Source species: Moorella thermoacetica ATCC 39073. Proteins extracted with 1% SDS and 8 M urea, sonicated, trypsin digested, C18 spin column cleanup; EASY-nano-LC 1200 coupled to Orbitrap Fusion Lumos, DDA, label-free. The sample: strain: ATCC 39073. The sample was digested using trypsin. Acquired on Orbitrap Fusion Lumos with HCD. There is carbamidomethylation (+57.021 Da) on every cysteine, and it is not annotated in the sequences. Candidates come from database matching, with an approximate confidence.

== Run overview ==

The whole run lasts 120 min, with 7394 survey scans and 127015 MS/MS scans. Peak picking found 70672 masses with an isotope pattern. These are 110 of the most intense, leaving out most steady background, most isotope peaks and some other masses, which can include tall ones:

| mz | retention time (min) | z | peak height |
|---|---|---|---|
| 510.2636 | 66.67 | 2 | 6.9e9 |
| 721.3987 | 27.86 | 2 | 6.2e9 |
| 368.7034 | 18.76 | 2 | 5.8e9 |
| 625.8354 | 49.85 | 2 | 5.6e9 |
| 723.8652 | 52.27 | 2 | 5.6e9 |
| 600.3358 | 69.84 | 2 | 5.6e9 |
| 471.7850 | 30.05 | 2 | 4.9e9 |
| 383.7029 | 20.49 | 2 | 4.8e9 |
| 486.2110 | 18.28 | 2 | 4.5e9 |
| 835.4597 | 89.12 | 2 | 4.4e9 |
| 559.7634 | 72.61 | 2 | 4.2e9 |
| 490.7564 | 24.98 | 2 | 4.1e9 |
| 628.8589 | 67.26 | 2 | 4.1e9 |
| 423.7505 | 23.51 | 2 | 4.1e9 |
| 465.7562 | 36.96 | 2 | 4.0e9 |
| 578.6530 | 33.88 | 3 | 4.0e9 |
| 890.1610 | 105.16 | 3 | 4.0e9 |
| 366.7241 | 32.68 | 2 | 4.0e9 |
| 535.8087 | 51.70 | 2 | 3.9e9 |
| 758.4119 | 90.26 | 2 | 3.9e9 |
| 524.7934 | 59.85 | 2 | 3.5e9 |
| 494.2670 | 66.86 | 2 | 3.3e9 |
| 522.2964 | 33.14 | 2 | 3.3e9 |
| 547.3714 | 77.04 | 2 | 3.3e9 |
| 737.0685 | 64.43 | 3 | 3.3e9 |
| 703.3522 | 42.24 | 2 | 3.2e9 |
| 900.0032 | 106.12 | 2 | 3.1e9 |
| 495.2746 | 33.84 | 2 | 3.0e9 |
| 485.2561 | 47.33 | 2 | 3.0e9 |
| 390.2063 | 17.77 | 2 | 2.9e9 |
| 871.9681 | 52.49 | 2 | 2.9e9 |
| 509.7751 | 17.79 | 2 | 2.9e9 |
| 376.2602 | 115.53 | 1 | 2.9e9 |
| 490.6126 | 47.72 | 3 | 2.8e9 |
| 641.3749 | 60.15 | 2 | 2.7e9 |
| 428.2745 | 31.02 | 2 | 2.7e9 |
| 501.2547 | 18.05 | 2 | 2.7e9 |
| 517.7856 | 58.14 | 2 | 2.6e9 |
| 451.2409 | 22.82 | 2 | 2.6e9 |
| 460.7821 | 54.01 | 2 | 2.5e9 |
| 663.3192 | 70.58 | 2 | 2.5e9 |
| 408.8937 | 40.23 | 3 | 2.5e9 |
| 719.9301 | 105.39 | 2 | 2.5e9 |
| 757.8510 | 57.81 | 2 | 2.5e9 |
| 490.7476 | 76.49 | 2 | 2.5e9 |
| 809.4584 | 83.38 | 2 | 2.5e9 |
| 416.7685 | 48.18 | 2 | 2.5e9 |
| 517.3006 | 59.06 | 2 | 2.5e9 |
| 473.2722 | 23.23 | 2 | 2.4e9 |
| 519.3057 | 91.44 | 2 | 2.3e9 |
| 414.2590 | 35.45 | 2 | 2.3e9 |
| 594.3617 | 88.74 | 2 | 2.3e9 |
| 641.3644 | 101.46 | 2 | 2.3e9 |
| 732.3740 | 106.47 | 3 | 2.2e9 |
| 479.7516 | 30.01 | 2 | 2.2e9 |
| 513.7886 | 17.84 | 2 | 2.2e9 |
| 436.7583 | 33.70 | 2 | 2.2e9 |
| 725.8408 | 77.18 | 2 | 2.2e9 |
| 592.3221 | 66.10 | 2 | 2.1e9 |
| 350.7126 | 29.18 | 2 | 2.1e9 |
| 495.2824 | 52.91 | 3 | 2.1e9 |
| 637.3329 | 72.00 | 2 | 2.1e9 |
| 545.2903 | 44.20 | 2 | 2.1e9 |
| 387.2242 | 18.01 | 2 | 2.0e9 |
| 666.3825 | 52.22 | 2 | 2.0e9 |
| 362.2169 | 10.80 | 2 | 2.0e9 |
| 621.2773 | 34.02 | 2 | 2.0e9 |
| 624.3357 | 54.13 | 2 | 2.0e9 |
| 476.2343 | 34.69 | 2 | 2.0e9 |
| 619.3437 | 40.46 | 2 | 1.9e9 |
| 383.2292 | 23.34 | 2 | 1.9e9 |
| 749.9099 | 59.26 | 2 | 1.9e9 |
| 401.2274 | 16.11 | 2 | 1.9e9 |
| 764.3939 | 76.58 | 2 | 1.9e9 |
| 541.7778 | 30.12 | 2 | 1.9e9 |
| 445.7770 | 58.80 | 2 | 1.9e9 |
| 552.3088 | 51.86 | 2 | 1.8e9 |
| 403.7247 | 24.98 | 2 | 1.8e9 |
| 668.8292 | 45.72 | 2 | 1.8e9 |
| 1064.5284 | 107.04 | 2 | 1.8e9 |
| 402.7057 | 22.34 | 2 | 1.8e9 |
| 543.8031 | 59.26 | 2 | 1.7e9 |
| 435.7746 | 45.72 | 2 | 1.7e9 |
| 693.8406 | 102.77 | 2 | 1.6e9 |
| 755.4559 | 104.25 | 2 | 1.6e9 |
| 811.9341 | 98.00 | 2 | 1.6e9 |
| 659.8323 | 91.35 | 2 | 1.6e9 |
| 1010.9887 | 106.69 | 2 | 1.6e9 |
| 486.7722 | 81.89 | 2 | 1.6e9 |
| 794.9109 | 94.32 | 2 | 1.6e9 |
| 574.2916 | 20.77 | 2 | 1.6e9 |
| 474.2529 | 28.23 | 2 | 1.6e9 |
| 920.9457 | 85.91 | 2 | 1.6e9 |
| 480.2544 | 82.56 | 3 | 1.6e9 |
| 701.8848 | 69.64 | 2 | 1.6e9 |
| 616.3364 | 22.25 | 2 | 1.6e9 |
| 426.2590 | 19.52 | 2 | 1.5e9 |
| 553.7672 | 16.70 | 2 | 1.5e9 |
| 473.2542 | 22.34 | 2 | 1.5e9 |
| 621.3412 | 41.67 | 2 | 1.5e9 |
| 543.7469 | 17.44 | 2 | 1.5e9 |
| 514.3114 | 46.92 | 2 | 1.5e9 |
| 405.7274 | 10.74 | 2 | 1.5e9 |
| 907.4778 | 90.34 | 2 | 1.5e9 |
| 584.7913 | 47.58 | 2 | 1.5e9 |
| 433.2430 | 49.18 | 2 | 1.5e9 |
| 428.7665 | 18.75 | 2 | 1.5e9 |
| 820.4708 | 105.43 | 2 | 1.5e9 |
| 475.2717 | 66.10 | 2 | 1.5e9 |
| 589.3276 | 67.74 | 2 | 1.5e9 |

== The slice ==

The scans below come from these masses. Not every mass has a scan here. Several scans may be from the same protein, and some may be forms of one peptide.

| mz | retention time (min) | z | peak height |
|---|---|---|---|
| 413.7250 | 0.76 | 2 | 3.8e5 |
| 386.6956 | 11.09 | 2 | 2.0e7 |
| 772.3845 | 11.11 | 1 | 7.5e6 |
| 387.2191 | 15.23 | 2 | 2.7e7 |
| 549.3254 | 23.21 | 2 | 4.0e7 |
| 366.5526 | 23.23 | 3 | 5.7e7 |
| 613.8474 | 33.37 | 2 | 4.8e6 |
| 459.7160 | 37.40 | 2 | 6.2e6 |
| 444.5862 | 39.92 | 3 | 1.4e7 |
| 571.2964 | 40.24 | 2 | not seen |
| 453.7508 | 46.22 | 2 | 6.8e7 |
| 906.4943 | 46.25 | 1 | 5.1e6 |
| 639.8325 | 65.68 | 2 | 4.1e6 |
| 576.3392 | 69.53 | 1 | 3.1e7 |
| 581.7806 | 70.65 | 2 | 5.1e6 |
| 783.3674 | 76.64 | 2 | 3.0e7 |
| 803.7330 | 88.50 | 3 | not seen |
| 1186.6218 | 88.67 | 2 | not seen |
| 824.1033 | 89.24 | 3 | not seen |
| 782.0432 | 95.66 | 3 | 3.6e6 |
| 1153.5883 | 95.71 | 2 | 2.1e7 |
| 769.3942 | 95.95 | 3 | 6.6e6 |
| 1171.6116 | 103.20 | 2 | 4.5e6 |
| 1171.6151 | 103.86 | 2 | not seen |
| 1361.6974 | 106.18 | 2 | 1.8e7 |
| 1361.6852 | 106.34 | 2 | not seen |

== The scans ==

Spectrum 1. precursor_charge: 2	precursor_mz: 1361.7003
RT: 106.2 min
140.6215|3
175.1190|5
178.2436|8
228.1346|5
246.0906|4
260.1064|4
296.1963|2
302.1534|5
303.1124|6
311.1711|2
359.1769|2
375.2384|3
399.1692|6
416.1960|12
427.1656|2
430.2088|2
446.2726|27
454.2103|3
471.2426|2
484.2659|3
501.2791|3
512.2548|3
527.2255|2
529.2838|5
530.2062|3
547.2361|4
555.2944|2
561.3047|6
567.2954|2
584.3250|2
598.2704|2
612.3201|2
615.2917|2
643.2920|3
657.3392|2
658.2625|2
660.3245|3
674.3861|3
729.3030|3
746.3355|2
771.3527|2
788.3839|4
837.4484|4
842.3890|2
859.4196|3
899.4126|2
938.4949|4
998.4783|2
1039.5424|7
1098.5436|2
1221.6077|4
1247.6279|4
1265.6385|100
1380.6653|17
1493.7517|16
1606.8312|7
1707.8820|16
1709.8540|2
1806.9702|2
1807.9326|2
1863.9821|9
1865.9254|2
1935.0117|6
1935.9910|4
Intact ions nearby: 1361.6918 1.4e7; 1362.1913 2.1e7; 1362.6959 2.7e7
Peak assignments:
175.1190,y1
228.1346,b2
246.0906,int(NM)
260.1064,int(MQ)
302.1534,int(MGL)
303.1124,int(NMG)
359.1769,b3
375.2384,y3
399.1692,b4-NH3
416.1960,b4
446.2726,y4
512.2548,b5-NH3
529.2838,b5
561.3047,y5
643.2920,b6-NH3
660.3245,b6
674.3861,y6
771.3527,b7-NH3
788.3839,b7
837.4484,y7
842.3890,b8-NH3
859.4196,b8
899.4126,b9-NH3
938.4949,y8
998.4783,b10-NH3
1039.5424,y9
1098.5436,b11-H2O
1247.6279,y11-H2O
1265.6385,y11
1380.6653,y12
1493.7517,y13
1606.8312,y14
1707.8820,y15
1806.9702,y16
1863.9821,y17
1935.0117,y18
Sequence: INMGLMQAGVTIIDPETTYIDATVR
Chance of being right: 98%
Protein: Bifunctional protein GlmU (glmU, Q2RMC5)

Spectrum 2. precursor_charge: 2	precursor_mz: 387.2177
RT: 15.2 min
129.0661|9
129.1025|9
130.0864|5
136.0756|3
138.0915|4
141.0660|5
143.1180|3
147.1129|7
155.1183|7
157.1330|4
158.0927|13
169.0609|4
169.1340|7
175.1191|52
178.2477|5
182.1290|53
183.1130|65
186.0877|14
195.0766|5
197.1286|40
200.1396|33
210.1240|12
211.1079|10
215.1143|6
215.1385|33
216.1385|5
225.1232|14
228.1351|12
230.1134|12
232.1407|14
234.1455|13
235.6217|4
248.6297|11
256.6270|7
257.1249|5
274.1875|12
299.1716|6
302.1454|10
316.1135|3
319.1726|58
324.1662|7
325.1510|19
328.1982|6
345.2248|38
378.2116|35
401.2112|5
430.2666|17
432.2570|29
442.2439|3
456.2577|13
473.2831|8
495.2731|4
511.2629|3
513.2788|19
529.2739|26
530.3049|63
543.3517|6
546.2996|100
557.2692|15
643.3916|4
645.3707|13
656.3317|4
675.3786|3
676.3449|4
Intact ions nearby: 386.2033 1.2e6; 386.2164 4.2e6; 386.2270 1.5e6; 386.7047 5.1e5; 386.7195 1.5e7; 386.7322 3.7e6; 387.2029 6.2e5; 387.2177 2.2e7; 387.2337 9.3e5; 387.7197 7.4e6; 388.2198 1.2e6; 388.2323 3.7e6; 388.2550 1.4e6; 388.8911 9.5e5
Peak assignments:
158.0927,y1-NH3
175.1191,y1
200.1396,a2
210.1240,b2-H2O
211.1079,b2-NH3
215.1143,y2-NH3
228.1351,b2
232.1407,y2
302.1454,y3-NH3
319.1726,y3
324.1662,b3-H2O
325.1510,b3-NH3
378.2116,p-H2O^2+
432.2570,y4
529.2739,y5-NH3
546.2996,y5
645.3707,y6
Sequence: QVNLSGR
Chance of being right: 99%
Protein: Bifunctional protein GlmU (glmU, Q2RMC5)

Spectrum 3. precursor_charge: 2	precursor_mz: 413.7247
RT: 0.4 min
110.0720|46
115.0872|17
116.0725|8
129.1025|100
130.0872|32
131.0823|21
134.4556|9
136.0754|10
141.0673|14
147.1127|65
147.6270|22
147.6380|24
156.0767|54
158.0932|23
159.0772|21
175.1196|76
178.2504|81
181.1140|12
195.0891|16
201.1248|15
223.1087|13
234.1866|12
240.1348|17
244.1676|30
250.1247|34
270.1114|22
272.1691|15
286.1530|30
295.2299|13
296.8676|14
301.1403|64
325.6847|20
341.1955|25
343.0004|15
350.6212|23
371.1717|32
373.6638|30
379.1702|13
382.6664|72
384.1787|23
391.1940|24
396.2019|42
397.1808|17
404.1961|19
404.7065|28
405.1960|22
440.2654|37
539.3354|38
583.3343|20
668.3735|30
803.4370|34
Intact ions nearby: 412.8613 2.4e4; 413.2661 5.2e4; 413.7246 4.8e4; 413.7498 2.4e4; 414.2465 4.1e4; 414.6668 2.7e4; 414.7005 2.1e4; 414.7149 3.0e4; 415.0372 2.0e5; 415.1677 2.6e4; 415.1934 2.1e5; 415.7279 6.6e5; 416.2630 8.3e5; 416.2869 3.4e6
Peak assignments:
110.0720,imm H
129.1025,y1-H2O
130.0872,y1-NH3
131.0823,a2
141.0673,b2-H2O
147.1127,y1
159.0772,b2
270.1114,b3-H2O
325.6847,y6-H2O^2+
341.1955,y3
440.2654,y4
539.3354,y5
668.3735,y6
Sequence: GTEVVGHK
Chance of being right: 99%
Protein: Protein RecA (recA, Q2RLQ9)

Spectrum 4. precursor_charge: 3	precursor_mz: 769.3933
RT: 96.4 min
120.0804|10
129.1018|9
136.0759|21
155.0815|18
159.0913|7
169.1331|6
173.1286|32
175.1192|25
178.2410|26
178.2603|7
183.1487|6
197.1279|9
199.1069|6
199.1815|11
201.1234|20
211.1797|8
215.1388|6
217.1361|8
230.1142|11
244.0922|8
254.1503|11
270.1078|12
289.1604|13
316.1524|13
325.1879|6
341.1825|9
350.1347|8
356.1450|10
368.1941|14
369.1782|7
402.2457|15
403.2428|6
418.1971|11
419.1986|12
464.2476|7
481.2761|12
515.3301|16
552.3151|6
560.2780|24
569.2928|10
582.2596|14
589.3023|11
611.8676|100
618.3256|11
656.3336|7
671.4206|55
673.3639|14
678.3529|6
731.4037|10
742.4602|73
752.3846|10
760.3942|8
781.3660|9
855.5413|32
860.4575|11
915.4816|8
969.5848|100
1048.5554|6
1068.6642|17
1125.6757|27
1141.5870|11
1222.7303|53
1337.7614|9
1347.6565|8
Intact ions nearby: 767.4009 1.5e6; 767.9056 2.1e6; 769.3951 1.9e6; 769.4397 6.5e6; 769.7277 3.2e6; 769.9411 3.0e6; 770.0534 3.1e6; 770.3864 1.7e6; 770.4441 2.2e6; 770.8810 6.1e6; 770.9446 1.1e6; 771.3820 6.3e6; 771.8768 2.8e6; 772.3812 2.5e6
Peak assignments:
175.1192,y1
244.0922,b2
560.2780,y5
656.3336,y6-NH3
673.3639,y6
752.3846,b7
915.4816,y8
1141.5870,y10
Sequence: ENLPVQAVAAGDPEEILGVNDR
Chance of being right: 90%
Protein: Bifunctional protein GlmU (glmU, Q2RMC5)
Another precursor seems to contribute: SLDPGVNLAGVILNR [z=2] - b2 201.1234, y2 289.1604, b3 316.1524, y3 402.2457, y4 515.3301, b6 569.2928, y6 671.4206, y7 742.4602, y8 855.5413, y9 969.5848, y11 1125.6757, y12 1222.7303

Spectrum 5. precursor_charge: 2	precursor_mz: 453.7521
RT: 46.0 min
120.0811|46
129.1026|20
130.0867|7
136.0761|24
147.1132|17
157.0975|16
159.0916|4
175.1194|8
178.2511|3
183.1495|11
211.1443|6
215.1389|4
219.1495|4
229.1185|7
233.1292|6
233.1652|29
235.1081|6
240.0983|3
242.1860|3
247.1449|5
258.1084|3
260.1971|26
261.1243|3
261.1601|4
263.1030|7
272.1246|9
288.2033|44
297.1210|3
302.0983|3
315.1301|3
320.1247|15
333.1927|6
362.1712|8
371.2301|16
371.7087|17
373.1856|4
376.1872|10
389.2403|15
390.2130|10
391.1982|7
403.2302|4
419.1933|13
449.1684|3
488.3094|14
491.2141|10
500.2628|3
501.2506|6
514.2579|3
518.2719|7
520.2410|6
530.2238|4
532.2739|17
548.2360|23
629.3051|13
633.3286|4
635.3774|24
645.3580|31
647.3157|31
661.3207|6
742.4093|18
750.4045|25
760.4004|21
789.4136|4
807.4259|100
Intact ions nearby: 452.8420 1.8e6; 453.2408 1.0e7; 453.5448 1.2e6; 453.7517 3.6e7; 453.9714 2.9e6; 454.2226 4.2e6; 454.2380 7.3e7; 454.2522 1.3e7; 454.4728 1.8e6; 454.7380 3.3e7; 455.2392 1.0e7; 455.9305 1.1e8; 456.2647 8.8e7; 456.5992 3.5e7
Peak assignments:
120.0811,imm F
129.1026,a2
130.0867,y1-NH3
147.1132,y1
157.0975,b2
219.1495,int(FV-CO)
229.1185,int(VE)
235.1081,int(DF-CO)
242.1860,y2-H2O
247.1449,int(FV)
260.1971,y2
263.1030,int(DF)
272.1246,b3
320.1247,int(GDF)
362.1712,int(DFV)
371.2301,y3-H2O
376.1872,int(FVE)
389.2403,y3
391.1982,a4
419.1933,b4
488.3094,y4
491.2141,int(DFVE)
635.3774,y5
750.4045,y6
789.4136,y7-H2O
807.4259,y7
Sequence: VGDFVEIK
Chance of being right: 99%
Protein: Bifunctional protein GlmU (glmU, Q2RMC5)
Another precursor seems to contribute: YPLEDIR [z=2] - y1 175.1194, b2 261.1243, y2 288.2033, y3 403.2302, y4 532.2739, y5 645.3580, y6 742.4093

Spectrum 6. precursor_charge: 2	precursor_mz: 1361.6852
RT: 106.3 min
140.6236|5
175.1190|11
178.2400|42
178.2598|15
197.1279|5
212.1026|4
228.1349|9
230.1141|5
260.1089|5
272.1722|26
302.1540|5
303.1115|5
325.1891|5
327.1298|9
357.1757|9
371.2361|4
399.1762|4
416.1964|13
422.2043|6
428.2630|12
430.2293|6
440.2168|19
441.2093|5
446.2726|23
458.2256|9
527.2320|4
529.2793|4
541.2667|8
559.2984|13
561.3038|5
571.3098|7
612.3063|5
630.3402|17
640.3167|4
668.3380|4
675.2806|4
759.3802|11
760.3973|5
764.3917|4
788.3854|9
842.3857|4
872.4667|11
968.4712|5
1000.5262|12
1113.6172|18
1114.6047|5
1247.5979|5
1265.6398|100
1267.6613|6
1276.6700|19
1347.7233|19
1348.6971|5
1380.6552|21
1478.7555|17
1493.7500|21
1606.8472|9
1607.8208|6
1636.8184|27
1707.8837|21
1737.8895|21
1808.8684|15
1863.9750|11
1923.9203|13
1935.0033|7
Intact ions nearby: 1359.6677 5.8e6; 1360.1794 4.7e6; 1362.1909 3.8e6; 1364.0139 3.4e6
The same precursor as scan 1 and at about the same time. Shared peaks include scan 1's y5, y11, y12, y13, y14, y15, y17 and y18.
Peak assignments:
175.1190,y1
228.1349,b2
302.1540,int(MGL)
303.1115,int(NMG)
416.1964,b4
428.2630,y4-H2O
446.2726,y4
529.2793,b5
561.3038,y5
788.3854,b7
842.3857,b8-NH3
1265.6398,y11
1380.6552,y12
1493.7500,y13
1606.8472,y14
1707.8837,y15
1863.9750,y17
1935.0033,y18
Sequence: INMGLMQAGVTIIDPETTYIDATVR
Chance of being right: 90%
Protein: Bifunctional protein GlmU (glmU, Q2RMC5)

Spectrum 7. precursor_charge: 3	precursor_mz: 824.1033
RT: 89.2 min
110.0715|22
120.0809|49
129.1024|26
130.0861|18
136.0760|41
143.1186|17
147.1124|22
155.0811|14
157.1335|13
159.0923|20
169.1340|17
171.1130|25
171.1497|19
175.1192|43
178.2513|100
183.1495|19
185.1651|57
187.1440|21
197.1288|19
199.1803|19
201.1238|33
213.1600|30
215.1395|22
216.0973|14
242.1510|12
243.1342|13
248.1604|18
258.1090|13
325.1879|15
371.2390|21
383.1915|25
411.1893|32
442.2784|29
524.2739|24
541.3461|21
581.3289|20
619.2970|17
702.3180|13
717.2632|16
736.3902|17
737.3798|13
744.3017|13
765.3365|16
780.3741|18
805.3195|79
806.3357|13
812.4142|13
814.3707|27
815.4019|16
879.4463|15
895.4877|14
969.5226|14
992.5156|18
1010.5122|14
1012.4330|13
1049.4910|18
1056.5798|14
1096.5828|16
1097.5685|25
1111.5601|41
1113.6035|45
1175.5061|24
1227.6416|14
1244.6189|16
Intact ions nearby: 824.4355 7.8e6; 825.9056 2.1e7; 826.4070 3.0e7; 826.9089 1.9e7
Peak assignments:
120.0809,imm F
159.0923,imm W
175.1192,y1
371.2390,y3
442.2784,y4
541.3461,y5
1056.5798,y10
1096.5828,y11-NH3
1097.5685,b10
1113.6035,y11
Sequence: KWPTVIEDGAFIGSNSNLVAPVR
Chance of being right: 90%
Protein: Bifunctional protein GlmU (glmU, Q2RMC5)
Another precursor seems to contribute: LVSGQLVDSSGTTITDSNISTVFK [z=3] - y1 147.1124, b2 213.1600, y5 581.3289, y8 895.4877, y9 1010.5122, y10 1111.5601

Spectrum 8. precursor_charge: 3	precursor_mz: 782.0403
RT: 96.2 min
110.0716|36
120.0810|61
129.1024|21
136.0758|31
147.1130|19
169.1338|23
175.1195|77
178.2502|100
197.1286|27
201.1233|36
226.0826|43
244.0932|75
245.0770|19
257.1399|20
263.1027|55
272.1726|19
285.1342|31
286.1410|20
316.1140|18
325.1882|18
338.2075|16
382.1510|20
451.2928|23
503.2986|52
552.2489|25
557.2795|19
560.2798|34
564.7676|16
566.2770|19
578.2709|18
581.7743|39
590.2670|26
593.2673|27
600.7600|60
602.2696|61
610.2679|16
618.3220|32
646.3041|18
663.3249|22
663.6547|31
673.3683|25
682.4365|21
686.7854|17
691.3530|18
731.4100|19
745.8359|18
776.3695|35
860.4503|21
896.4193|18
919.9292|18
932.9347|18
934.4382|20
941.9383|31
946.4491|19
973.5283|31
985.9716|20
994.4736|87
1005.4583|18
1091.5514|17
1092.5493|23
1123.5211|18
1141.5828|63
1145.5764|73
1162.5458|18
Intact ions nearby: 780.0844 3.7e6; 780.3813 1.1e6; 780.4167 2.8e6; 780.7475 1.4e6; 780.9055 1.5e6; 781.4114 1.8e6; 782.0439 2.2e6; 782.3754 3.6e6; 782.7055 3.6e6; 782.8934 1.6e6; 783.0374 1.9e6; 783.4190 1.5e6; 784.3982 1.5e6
Peak assignments:
175.1195,y1
226.0826,b2-H2O
244.0932,b2
325.1882,int(NLP)
560.2798,y5
590.2670,y10^2+
673.3683,y6
776.3695,p-NH3^3+
896.4193,y17^2+
985.9716,y19-NH3^2+
994.4736,y19^2+
Sequence: ENLPVQAVAAGDPEEILGVNDR with a calcium ion in place of two protons (+37.947 Da) (unlocalised)
Chance of being right: 40%
Alternatives: something else (60%)
Protein: Bifunctional protein GlmU (glmU, Q2RMC5), if the peptide is right

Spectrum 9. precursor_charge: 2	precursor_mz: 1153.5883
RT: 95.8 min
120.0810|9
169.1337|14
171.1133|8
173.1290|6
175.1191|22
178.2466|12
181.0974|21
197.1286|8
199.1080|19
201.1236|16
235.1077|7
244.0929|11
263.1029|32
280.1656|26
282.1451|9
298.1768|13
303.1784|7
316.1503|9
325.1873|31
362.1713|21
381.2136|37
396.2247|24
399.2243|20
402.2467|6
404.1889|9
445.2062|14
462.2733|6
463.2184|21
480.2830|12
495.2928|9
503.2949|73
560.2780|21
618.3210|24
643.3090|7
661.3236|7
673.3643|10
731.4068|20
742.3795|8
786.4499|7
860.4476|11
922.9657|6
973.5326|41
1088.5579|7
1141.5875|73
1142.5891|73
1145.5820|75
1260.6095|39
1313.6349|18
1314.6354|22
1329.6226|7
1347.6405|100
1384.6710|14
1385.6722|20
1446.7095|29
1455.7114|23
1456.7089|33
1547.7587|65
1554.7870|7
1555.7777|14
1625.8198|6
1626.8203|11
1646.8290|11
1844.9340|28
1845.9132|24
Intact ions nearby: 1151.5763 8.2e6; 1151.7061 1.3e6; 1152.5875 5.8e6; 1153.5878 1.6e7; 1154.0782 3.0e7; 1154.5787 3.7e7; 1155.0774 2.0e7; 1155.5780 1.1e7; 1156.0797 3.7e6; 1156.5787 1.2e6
Same neutral mass as scan 4, at another charge. Recurring here: scan 4's b2, y1, y5, y6 and y10.
Peak assignments:
175.1191,y1
244.0929,b2
404.1889,y3
560.2780,y5
673.3643,y6
786.4499,y7
1141.5875,y10
1142.5891,y10 iso1
1313.6349,y12
1314.6354,y12 iso1
1384.6710,y13
1385.6722,y13 iso1
1455.7114,y14
1456.7089,y14 iso1
1554.7870,y15
1625.8198,y16
1626.8203,y16 iso1
Sequence: ENLPVQAVAAGDPEEILGVNDR
Chance of being right: 99%
Protein: Bifunctional protein GlmU (glmU, Q2RMC5)
Another precursor seems to contribute: FDVTPTVTVSDGDLEIDTVQR [z=2] - b2 263.1029, y2 303.1784, b3 362.1713, y3 402.2467, b4 463.2184, y4 503.2949, y5 618.3210, b6 661.3236, y6 731.4068, y7 860.4476, y8 973.5326, y9 1088.5579, y10 1145.5820, y11 1260.6095, y12 1347.6405, y13 1446.7095, y14 1547.7587, y15 1646.8290, y17 1844.9340

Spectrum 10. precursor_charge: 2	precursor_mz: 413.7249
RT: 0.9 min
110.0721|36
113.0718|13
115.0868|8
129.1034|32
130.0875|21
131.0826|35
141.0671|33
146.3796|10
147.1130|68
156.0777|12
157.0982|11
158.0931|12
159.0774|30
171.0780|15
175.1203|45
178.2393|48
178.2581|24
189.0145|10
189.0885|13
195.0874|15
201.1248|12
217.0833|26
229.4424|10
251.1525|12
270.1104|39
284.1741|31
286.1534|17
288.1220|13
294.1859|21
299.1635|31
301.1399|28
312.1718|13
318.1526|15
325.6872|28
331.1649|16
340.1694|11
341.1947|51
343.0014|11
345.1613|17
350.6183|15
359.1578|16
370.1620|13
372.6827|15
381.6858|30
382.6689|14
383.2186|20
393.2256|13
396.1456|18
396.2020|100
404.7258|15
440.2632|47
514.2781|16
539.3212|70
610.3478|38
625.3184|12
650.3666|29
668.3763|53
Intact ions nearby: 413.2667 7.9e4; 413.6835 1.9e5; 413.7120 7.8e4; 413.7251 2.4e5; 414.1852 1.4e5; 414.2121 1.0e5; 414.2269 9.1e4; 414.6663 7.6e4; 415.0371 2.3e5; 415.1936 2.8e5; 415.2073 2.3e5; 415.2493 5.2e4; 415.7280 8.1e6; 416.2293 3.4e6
The same precursor as scan 3 and at about the same time. Recurring here: that scan's b2, y1, y3, y4 and y6.
Peak assignments:
110.0721,imm H
129.1034,y1-H2O
130.0875,y1-NH3
131.0826,a2
141.0671,b2-H2O
147.1130,y1
157.0982,int(VG)
159.0774,b2
195.0874,int(GH)
270.1104,b3-H2O
284.1741,y2
288.1220,b3
325.6872,y6-H2O^2+
341.1947,y3
393.2256,int(VVGH)
404.7258,p-H2O^2+
440.2632,y4
650.3666,y6-H2O
668.3763,y6
Sequence: GTEVVGHK
Chance of being right: 99%
Protein: Protein RecA (recA, Q2RLQ9)

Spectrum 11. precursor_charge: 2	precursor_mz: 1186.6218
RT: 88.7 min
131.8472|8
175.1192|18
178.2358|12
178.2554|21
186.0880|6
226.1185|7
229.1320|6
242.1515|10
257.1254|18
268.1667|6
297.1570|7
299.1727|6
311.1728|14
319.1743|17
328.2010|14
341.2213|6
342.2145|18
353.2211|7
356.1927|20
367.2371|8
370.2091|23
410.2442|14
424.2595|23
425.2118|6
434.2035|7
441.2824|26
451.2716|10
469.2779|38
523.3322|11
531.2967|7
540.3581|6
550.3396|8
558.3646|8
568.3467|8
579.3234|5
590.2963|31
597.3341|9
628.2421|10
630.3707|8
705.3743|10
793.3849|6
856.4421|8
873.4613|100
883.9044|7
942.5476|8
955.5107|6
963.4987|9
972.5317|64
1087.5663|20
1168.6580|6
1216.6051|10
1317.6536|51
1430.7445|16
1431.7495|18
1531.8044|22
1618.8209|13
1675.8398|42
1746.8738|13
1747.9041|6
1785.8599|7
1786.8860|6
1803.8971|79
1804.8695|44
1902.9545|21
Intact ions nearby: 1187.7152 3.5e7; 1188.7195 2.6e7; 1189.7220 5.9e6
Peak assignments:
175.1192,y1
186.0880,int(GAG)
226.1185,int(PAG)
229.1320,y2-NH3
242.1515,int(GAL)
257.1254,int(GAGA)
268.1667,int(VPA)
328.2010,a5
341.2213,int(GALV)
342.2145,y3-NH3
356.1927,b5
441.2824,a6
451.2716,b6-H2O
469.2779,b6
550.3396,b7-H2O
568.3467,b7
705.3743,y7
856.4421,y9-NH3
873.4613,y9
955.5107,y10-NH3
972.5317,y10
1087.5663,y11
1216.6051,y12
1317.6536,y13
1430.7445,y14
1431.7495,y14 iso1
1618.8209,y16
1675.8398,y17
1746.8738,y18
1786.8860,y19-NH3
1803.8971,y19
1902.9545,y20
Sequence: VGAGALVGAGSTITEDVPAGSMALAR picked at isotope +1
Chance of being right: 99%
Protein: Bifunctional protein GlmU (glmU, Q2RMC5)

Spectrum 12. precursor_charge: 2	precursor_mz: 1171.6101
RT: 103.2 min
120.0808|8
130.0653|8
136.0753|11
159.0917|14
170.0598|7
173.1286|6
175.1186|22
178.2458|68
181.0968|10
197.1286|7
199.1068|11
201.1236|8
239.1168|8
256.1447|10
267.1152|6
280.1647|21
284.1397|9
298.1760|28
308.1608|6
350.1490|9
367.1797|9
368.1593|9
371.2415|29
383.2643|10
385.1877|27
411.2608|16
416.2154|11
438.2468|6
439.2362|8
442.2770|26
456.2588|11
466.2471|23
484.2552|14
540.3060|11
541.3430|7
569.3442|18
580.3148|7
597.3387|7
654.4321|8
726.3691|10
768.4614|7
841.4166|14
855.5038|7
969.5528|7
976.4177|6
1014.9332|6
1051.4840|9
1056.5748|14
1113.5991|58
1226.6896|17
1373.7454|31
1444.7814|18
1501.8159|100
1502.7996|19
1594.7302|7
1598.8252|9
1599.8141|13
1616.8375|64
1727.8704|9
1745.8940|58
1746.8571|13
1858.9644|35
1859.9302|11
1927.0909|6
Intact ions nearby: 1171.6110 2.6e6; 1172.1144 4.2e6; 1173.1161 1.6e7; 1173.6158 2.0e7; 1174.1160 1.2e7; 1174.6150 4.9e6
Relative to scan 7, the neutral mass is about 128.08 Da lighter. Recurring here: that scan's y1, y3, y4, y5, y10 and y11.
Peak assignments:
120.0808,imm F
159.0917,imm W
173.1286,int(TV-CO)
175.1186,y1
181.0968,int(PT-H2O)
197.1286,int(PV)
199.1068,int(PT)
201.1236,int(TV)
256.1447,a2
280.1647,int(PTV-H2O)
284.1397,b2
298.1760,int(PTV)
367.1797,b3-H2O
371.2415,y3
385.1877,b3
411.2608,int(PTVI)
442.2770,y4
456.2588,a4
466.2471,b4-H2O
484.2552,b4
540.3060,int(PTVIE)
541.3430,y5
569.3442,a5
597.3387,b5
654.4321,y6
726.3691,b6
768.4614,y7
841.4166,b7
855.5038,y8
969.5528,y9
1056.5748,y10
1113.5991,y11
1226.6896,y12
1373.7454,y13
1444.7814,y14
1501.8159,y15
1598.8252,y16-H2O
1599.8141,y16-NH3
1616.8375,y16
1727.8704,y17-H2O
1745.8940,y17
1858.9644,y18
Sequence: WPTVIEDGAFIGSNSNLVAPVR
Chance of being right: 99%
Protein: Bifunctional protein GlmU (glmU, Q2RMC5)

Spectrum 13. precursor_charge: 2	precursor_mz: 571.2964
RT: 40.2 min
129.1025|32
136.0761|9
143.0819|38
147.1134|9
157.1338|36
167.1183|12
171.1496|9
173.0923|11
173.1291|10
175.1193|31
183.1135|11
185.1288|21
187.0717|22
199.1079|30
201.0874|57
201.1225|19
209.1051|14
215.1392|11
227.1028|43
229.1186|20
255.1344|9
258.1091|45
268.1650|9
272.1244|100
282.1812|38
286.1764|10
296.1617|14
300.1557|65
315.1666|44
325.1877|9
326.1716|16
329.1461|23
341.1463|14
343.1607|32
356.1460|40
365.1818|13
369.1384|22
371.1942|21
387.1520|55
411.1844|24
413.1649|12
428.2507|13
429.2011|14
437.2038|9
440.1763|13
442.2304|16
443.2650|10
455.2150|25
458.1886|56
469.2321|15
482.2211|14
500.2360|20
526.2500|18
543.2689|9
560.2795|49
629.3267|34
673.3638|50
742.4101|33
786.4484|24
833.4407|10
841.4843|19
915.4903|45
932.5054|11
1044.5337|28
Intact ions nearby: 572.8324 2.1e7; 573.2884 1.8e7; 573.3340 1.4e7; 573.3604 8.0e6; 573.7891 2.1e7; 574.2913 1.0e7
Relative to scan 4, this peptide measures about 1164.58 Da lighter. Shared peaks include that scan's y1, y5, y6 and y8.
Peak assignments:
175.1193,y1
199.1079,a2
227.1028,b2
329.1461,int(VND)
356.1460,b3
469.2321,b4
560.2795,y5
673.3638,y6
786.4484,y7
915.4903,y8
1044.5337,y9
Sequence: PEEILGVNDR
Chance of being right: 99%
Protein: Bifunctional protein GlmU (glmU, Q2RMC5)

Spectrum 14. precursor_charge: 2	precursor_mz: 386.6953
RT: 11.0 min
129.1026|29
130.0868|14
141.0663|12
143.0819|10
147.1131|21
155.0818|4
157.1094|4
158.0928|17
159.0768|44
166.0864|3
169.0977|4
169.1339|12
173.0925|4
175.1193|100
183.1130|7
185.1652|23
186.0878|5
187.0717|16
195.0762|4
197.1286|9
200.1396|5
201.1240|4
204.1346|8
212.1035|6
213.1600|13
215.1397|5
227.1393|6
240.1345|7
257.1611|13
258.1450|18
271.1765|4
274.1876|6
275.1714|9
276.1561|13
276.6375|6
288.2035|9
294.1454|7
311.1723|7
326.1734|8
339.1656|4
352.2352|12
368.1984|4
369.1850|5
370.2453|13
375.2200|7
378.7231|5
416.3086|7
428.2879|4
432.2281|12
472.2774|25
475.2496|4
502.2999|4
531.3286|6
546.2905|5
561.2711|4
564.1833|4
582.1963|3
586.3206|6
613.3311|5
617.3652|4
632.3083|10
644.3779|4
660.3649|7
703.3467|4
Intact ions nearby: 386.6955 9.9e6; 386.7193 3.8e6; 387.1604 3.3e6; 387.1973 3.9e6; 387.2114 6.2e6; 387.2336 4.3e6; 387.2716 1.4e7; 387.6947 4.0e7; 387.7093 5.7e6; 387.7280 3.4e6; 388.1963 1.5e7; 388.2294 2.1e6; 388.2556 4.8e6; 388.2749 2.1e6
Peak assignments:
129.1026,y1-H2O
130.0868,y1-NH3
147.1131,y1
159.0768,a2
187.0717,b2
258.1450,y2-H2O
276.1561,y2
311.1723,int(NPV)
326.1734,int(PVE)
375.2200,y3
472.2774,y4
586.3206,y5
Sequence: DANPVEK
Chance of being right: 99%
Protein: Bifunctional protein GlmU (glmU, Q2RMC5)
Another precursor seems to contribute: AAAEGPMK [z=2] - b2 143.0819, y4 432.2281, y5 561.2711, y6 632.3083, y7 703.3467

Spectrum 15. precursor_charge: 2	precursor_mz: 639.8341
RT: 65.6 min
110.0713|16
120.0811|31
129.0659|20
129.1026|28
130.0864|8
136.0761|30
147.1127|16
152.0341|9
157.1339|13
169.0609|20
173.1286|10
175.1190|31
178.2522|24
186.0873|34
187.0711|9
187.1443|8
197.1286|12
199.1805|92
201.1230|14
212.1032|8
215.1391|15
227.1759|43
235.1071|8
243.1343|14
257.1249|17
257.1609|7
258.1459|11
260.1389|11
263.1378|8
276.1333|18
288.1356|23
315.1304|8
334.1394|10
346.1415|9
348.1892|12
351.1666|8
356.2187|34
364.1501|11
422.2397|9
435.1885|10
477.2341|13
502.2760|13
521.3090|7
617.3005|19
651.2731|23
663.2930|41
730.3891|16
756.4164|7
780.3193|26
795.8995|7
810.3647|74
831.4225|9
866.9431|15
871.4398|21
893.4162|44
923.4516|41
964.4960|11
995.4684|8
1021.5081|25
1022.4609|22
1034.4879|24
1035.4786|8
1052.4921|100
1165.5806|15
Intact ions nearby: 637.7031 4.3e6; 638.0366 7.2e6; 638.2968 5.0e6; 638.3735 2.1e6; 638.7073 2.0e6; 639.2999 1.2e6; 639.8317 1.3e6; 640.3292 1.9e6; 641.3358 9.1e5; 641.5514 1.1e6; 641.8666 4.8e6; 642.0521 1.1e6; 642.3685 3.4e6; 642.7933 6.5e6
Peak assignments:
120.0811,imm F
129.1026,y1-H2O
130.0864,y1-NH3
147.1127,y1
169.0609,int(GE-H2O)
187.0711,int(GE)
199.1805,a2
215.1391,int(IE-CO)
227.1759,b2
243.1343,int(IE)
334.1394,int(FGE)
348.1892,y4
356.2187,b3
477.2341,y5
663.2930,y7
810.3647,y8
923.4516,y9
1034.4879,y10-H2O
1035.4786,y10-NH3
1052.4921,y10
1165.5806,y11
Sequence: IIEIFGEEGSGK
Chance of being right: 99%
Protein: Protein RecA (recA, Q2RLQ9)

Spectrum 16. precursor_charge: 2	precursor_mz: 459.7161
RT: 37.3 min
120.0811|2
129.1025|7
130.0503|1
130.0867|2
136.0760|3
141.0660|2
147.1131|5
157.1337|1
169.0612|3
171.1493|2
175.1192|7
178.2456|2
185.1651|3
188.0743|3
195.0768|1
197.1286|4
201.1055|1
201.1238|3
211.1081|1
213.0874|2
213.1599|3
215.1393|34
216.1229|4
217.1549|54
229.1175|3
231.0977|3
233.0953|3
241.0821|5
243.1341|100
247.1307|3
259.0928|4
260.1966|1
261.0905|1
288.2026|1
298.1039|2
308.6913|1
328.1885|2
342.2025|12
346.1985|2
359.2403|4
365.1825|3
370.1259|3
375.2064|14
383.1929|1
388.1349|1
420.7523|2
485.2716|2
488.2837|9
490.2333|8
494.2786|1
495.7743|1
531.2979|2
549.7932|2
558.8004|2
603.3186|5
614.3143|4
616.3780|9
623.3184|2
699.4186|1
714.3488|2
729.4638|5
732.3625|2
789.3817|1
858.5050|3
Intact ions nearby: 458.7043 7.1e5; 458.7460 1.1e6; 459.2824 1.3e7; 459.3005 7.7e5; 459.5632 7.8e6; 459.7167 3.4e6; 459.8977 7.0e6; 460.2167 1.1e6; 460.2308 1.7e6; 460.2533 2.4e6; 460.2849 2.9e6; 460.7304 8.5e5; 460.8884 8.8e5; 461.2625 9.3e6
Peak assignments: no assignments
Sequence: not identified
A peptide near this m/z would explain some peaks: MEEEELKEAIR [z=3] - y1 175.1192, b2 261.0905, y2 288.2026, y3 359.2403, y4 488.2837, y5 616.3780, y6 729.4638, y7 858.5050

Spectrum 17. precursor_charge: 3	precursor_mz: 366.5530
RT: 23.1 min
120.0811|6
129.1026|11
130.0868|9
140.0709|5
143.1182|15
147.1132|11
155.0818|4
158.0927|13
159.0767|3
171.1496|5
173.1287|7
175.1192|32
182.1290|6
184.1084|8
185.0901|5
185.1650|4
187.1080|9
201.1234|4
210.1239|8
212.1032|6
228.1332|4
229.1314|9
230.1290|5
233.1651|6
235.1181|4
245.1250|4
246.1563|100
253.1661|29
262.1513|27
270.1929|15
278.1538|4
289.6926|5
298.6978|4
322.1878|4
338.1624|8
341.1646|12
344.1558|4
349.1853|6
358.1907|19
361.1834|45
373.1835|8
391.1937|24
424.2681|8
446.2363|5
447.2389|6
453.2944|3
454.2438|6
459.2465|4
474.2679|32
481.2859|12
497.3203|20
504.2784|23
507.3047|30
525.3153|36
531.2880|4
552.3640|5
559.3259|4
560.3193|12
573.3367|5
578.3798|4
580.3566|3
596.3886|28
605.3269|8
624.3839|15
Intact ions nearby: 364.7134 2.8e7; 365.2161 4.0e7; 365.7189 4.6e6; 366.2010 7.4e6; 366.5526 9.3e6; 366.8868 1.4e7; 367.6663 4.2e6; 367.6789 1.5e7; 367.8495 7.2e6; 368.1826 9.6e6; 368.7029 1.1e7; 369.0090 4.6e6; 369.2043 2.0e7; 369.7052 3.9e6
Peak assignments:
155.0818,int(PG)
158.0927,y1-NH3
159.0767,int(GT)
173.1287,int(TV-CO)
175.1192,y1
201.1234,int(TV)
229.1314,y2-NH3
246.1563,y2
253.1661,b2-NH3
270.1929,b2
344.1558,y3-NH3
361.1834,y3
424.2681,b4
474.2679,y4
497.3203,a5
507.3047,b5-H2O
525.3153,b5
573.3367,y5
596.3886,a6
624.3839,b6
Sequence: LRPGTVLDAR
Chance of being right: 99%
Protein: Bifunctional protein GlmU (glmU, Q2RMC5)

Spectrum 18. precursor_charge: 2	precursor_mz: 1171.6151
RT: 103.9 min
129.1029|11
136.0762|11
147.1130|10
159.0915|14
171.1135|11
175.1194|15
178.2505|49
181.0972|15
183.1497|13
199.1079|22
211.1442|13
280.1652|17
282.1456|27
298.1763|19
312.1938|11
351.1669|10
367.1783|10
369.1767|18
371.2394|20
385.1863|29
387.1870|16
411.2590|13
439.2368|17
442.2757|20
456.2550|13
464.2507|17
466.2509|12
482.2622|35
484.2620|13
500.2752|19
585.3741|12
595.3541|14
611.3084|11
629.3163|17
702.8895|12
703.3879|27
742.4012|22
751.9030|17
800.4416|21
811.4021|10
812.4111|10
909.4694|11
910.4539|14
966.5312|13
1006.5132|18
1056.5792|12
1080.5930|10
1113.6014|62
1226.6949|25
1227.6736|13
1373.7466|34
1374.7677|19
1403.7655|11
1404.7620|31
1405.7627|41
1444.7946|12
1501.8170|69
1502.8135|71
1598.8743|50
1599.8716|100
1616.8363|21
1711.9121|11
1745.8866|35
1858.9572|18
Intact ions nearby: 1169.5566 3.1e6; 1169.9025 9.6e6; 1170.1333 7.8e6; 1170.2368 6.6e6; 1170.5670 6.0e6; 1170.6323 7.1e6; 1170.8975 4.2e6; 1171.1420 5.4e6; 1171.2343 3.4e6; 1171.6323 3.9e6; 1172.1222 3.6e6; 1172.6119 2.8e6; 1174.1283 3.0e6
Same precursor as scan 12. Shared peaks include that scan's y11, y12, y13, y14, y15, y16, y17 and y18.
Peak assignments:
159.0915,imm W
175.1194,y1
280.1652,int(PTV-H2O)
298.1763,int(PTV)
367.1783,b3-H2O
371.2394,y3
385.1863,b3
411.2590,int(PTVI)
442.2757,y4
466.2509,b4-H2O
484.2620,b4
742.4012,y15-H2O^2+
1056.5792,y10
1113.6014,y11
1226.6949,y12
1373.7466,y13
1444.7946,y14
1501.8170,y15
1502.8135,y15 iso1
1616.8363,y16
1745.8866,y17
1858.9572,y18
Sequence: WPTVIEDGAFIGSNSNLVAPVR
Chance of being right: 99%
Protein: Bifunctional protein GlmU (glmU, Q2RMC5)

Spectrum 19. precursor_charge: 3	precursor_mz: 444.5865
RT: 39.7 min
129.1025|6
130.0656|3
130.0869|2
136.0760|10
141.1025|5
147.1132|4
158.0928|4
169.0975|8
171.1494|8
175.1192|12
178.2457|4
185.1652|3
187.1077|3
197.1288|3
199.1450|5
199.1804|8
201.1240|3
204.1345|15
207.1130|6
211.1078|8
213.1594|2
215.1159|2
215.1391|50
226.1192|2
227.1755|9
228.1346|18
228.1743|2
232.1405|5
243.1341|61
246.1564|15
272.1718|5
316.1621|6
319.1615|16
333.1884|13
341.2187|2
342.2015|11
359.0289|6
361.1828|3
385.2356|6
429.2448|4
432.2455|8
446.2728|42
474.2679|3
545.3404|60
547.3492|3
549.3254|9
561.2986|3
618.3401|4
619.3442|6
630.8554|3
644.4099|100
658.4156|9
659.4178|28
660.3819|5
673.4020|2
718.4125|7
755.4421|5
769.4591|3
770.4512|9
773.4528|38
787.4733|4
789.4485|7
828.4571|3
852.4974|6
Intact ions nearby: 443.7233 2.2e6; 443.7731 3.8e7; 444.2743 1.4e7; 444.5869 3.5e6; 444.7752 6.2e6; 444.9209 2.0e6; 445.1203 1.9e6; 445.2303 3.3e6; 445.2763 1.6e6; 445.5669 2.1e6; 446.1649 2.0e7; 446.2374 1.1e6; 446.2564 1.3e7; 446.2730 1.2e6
Relative to scan 17, the neutral mass is about 234.10 Da heavier. Shared peaks include scan 17's y1, y2, y3 and y4.
Peak assignments:
136.0760,imm Y
158.0928,y1-NH3
175.1192,y1
207.1130,a2
246.1564,y2
361.1828,y3
474.2679,y4
549.3254,y10^2+
630.8554,y11^2+
828.4571,y8
Sequence: AYLRPGTVLDAR
Chance of being right: 80%
Alternatives: something else (20%)
Protein: Bifunctional protein GlmU (glmU, Q2RMC5), if the peptide is right

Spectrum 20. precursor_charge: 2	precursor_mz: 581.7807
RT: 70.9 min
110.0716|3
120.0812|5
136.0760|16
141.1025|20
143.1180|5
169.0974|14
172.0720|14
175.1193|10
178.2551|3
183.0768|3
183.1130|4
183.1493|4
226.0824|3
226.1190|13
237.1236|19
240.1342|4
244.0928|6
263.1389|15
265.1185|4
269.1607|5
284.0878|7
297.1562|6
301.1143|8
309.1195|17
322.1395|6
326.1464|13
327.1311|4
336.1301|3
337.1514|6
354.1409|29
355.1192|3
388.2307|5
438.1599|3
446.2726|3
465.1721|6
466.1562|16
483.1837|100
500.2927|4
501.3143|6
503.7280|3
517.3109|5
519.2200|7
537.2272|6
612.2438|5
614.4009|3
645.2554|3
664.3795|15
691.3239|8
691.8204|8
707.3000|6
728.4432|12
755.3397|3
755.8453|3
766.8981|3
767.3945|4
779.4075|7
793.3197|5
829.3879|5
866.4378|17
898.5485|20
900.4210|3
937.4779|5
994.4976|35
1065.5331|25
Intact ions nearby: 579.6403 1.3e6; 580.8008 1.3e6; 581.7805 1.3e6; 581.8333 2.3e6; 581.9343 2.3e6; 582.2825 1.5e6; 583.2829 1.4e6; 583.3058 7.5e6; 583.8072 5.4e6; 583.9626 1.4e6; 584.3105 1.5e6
Peak assignments: no assignments
Sequence: not identified
A peptide near this m/z would explain some peaks: TYGINLIGGVR [z=2] - y1 175.1193, b2 265.1185, b3 322.1395, y4 388.2307, y5 501.3143, y6 614.4009, y7 728.4432, y9 898.5485

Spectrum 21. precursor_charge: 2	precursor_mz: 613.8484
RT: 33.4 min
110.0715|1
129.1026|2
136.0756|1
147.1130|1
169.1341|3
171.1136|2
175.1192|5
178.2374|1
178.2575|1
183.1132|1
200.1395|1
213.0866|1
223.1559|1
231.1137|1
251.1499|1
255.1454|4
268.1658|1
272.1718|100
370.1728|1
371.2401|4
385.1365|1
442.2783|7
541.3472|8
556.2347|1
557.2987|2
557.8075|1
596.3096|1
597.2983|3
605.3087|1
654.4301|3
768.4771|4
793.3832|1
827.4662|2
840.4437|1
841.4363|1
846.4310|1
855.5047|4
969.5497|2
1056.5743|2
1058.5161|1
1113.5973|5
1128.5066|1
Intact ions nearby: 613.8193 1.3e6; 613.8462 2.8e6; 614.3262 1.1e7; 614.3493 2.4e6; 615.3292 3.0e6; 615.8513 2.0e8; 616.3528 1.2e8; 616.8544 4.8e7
Compared with scan 12, this peptide measures about 1115.52 Da lighter. Recurring here: scan 12's y4, y5, y6, y7, y8, y9, y10 and y11.
Peak assignments:
171.1136,b2
175.1192,y1
268.1658,int(VAP)
371.2401,y3
442.2783,y4
541.3472,y5
556.2347,b6-NH3
557.2987,y11^2+
654.4301,y6
768.4771,y7
855.5047,y8
969.5497,y9
1056.5743,y10
1113.5973,y11
Sequence: IGSNSNLVAPVR
Chance of being right: 95%
Protein: Bifunctional protein GlmU (glmU, Q2RMC5)

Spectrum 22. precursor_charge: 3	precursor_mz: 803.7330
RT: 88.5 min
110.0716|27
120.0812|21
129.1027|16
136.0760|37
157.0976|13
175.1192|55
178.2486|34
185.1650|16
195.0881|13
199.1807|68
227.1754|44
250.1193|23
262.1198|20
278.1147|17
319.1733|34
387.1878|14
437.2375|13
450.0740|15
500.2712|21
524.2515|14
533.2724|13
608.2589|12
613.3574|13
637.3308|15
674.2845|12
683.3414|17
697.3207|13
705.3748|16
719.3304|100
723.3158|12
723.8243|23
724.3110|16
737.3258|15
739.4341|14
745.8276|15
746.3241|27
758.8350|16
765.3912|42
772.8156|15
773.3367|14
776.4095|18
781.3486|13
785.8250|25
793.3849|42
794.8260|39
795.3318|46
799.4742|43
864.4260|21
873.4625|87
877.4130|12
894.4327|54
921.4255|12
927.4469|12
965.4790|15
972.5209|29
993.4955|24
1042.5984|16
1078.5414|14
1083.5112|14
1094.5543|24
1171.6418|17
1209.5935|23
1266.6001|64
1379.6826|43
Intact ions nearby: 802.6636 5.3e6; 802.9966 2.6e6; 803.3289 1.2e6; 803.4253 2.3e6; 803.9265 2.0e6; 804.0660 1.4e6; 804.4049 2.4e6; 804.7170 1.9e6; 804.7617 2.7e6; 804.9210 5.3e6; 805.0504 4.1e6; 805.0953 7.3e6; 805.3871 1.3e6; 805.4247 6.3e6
Peak assignments:
129.1027,a2
157.0976,b2
175.1192,y1
437.2375,y9^2+
705.3748,y7
776.4095,y8
873.4625,y9
921.4255,y19^2+
972.5209,y10
Sequence: VGAGALVGAGSTITEDVPAGSMALAR plus a potassium ion in place of a proton (+37.956 Da), site not determined
Chance of being right: 40%
Alternatives: something else (60%)
Protein: Bifunctional protein GlmU (glmU, Q2RMC5), if the peptide is right

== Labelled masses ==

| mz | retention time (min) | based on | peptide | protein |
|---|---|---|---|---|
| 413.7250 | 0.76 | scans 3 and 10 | GTEVVGHK | recA |
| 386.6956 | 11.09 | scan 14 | DANPVEK | glmU |
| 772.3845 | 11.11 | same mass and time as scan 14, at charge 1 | DANPVEK | glmU |
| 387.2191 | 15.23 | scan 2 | QVNLSGR | glmU |
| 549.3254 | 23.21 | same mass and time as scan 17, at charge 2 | LRPGTVLDAR | glmU |
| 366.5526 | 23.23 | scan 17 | LRPGTVLDAR | glmU |
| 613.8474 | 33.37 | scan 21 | IGSNSNLVAPVR | glmU |
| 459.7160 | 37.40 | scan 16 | not assigned | - |
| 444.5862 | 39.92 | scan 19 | AYLRPGTVLDAR (uncertain) | glmU, if the peptide is right |
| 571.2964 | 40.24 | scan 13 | PEEILGVNDR | glmU |
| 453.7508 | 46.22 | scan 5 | VGDFVEIK | glmU |
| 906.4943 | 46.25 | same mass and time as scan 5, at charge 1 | VGDFVEIK | glmU |
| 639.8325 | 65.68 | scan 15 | IIEIFGEEGSGK | recA |
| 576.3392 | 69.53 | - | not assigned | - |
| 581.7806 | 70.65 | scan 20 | not assigned | - |
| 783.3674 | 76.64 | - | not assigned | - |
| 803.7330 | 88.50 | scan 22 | VGAGALVGAGSTITEDVPAGSMALAR and a potassium ion in place of a proton (+37.956 Da), position not fixed by the fragments (only a guess) | glmU, if the peptide is right |
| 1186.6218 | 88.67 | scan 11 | VGAGALVGAGSTITEDVPAGSMALAR picked at isotope +1 | glmU |
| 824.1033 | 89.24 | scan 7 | KWPTVIEDGAFIGSNSNLVAPVR | glmU |
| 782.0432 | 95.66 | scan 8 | ENLPVQAVAAGDPEEILGVNDR, carrying a calcium ion in place of two protons (+37.947 Da) at an undetermined site (only a guess) | glmU, if the peptide is right |
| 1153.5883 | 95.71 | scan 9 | ENLPVQAVAAGDPEEILGVNDR | glmU |
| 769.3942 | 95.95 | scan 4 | ENLPVQAVAAGDPEEILGVNDR | glmU |
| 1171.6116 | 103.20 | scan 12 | WPTVIEDGAFIGSNSNLVAPVR | glmU |
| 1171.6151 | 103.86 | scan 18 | WPTVIEDGAFIGSNSNLVAPVR | glmU |
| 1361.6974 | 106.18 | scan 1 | INMGLMQAGVTIIDPETTYIDATVR | glmU |
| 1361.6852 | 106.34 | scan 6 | INMGLMQAGVTIIDPETTYIDATVR | glmU |

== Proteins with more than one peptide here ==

- Scans 1, 2, 4, 5, 6, 7, 9, 11, 12, 13, 14, 17, 18 and 21: 11 peptides of Bifunctional protein GlmU (glmU, Q2RMC5). These scans cover residues 157-163, 208-229, 243-267, 331-340, 343-350, 391-439 and 442-448 of its 460 residues. Scans 8, 19 and 22 may belong here too.
- Scans 3, 10 and 15: 2 peptides of Protein RecA (recA, Q2RLQ9). These scans cover residues 60-71 and 236-243 of its 339 residues.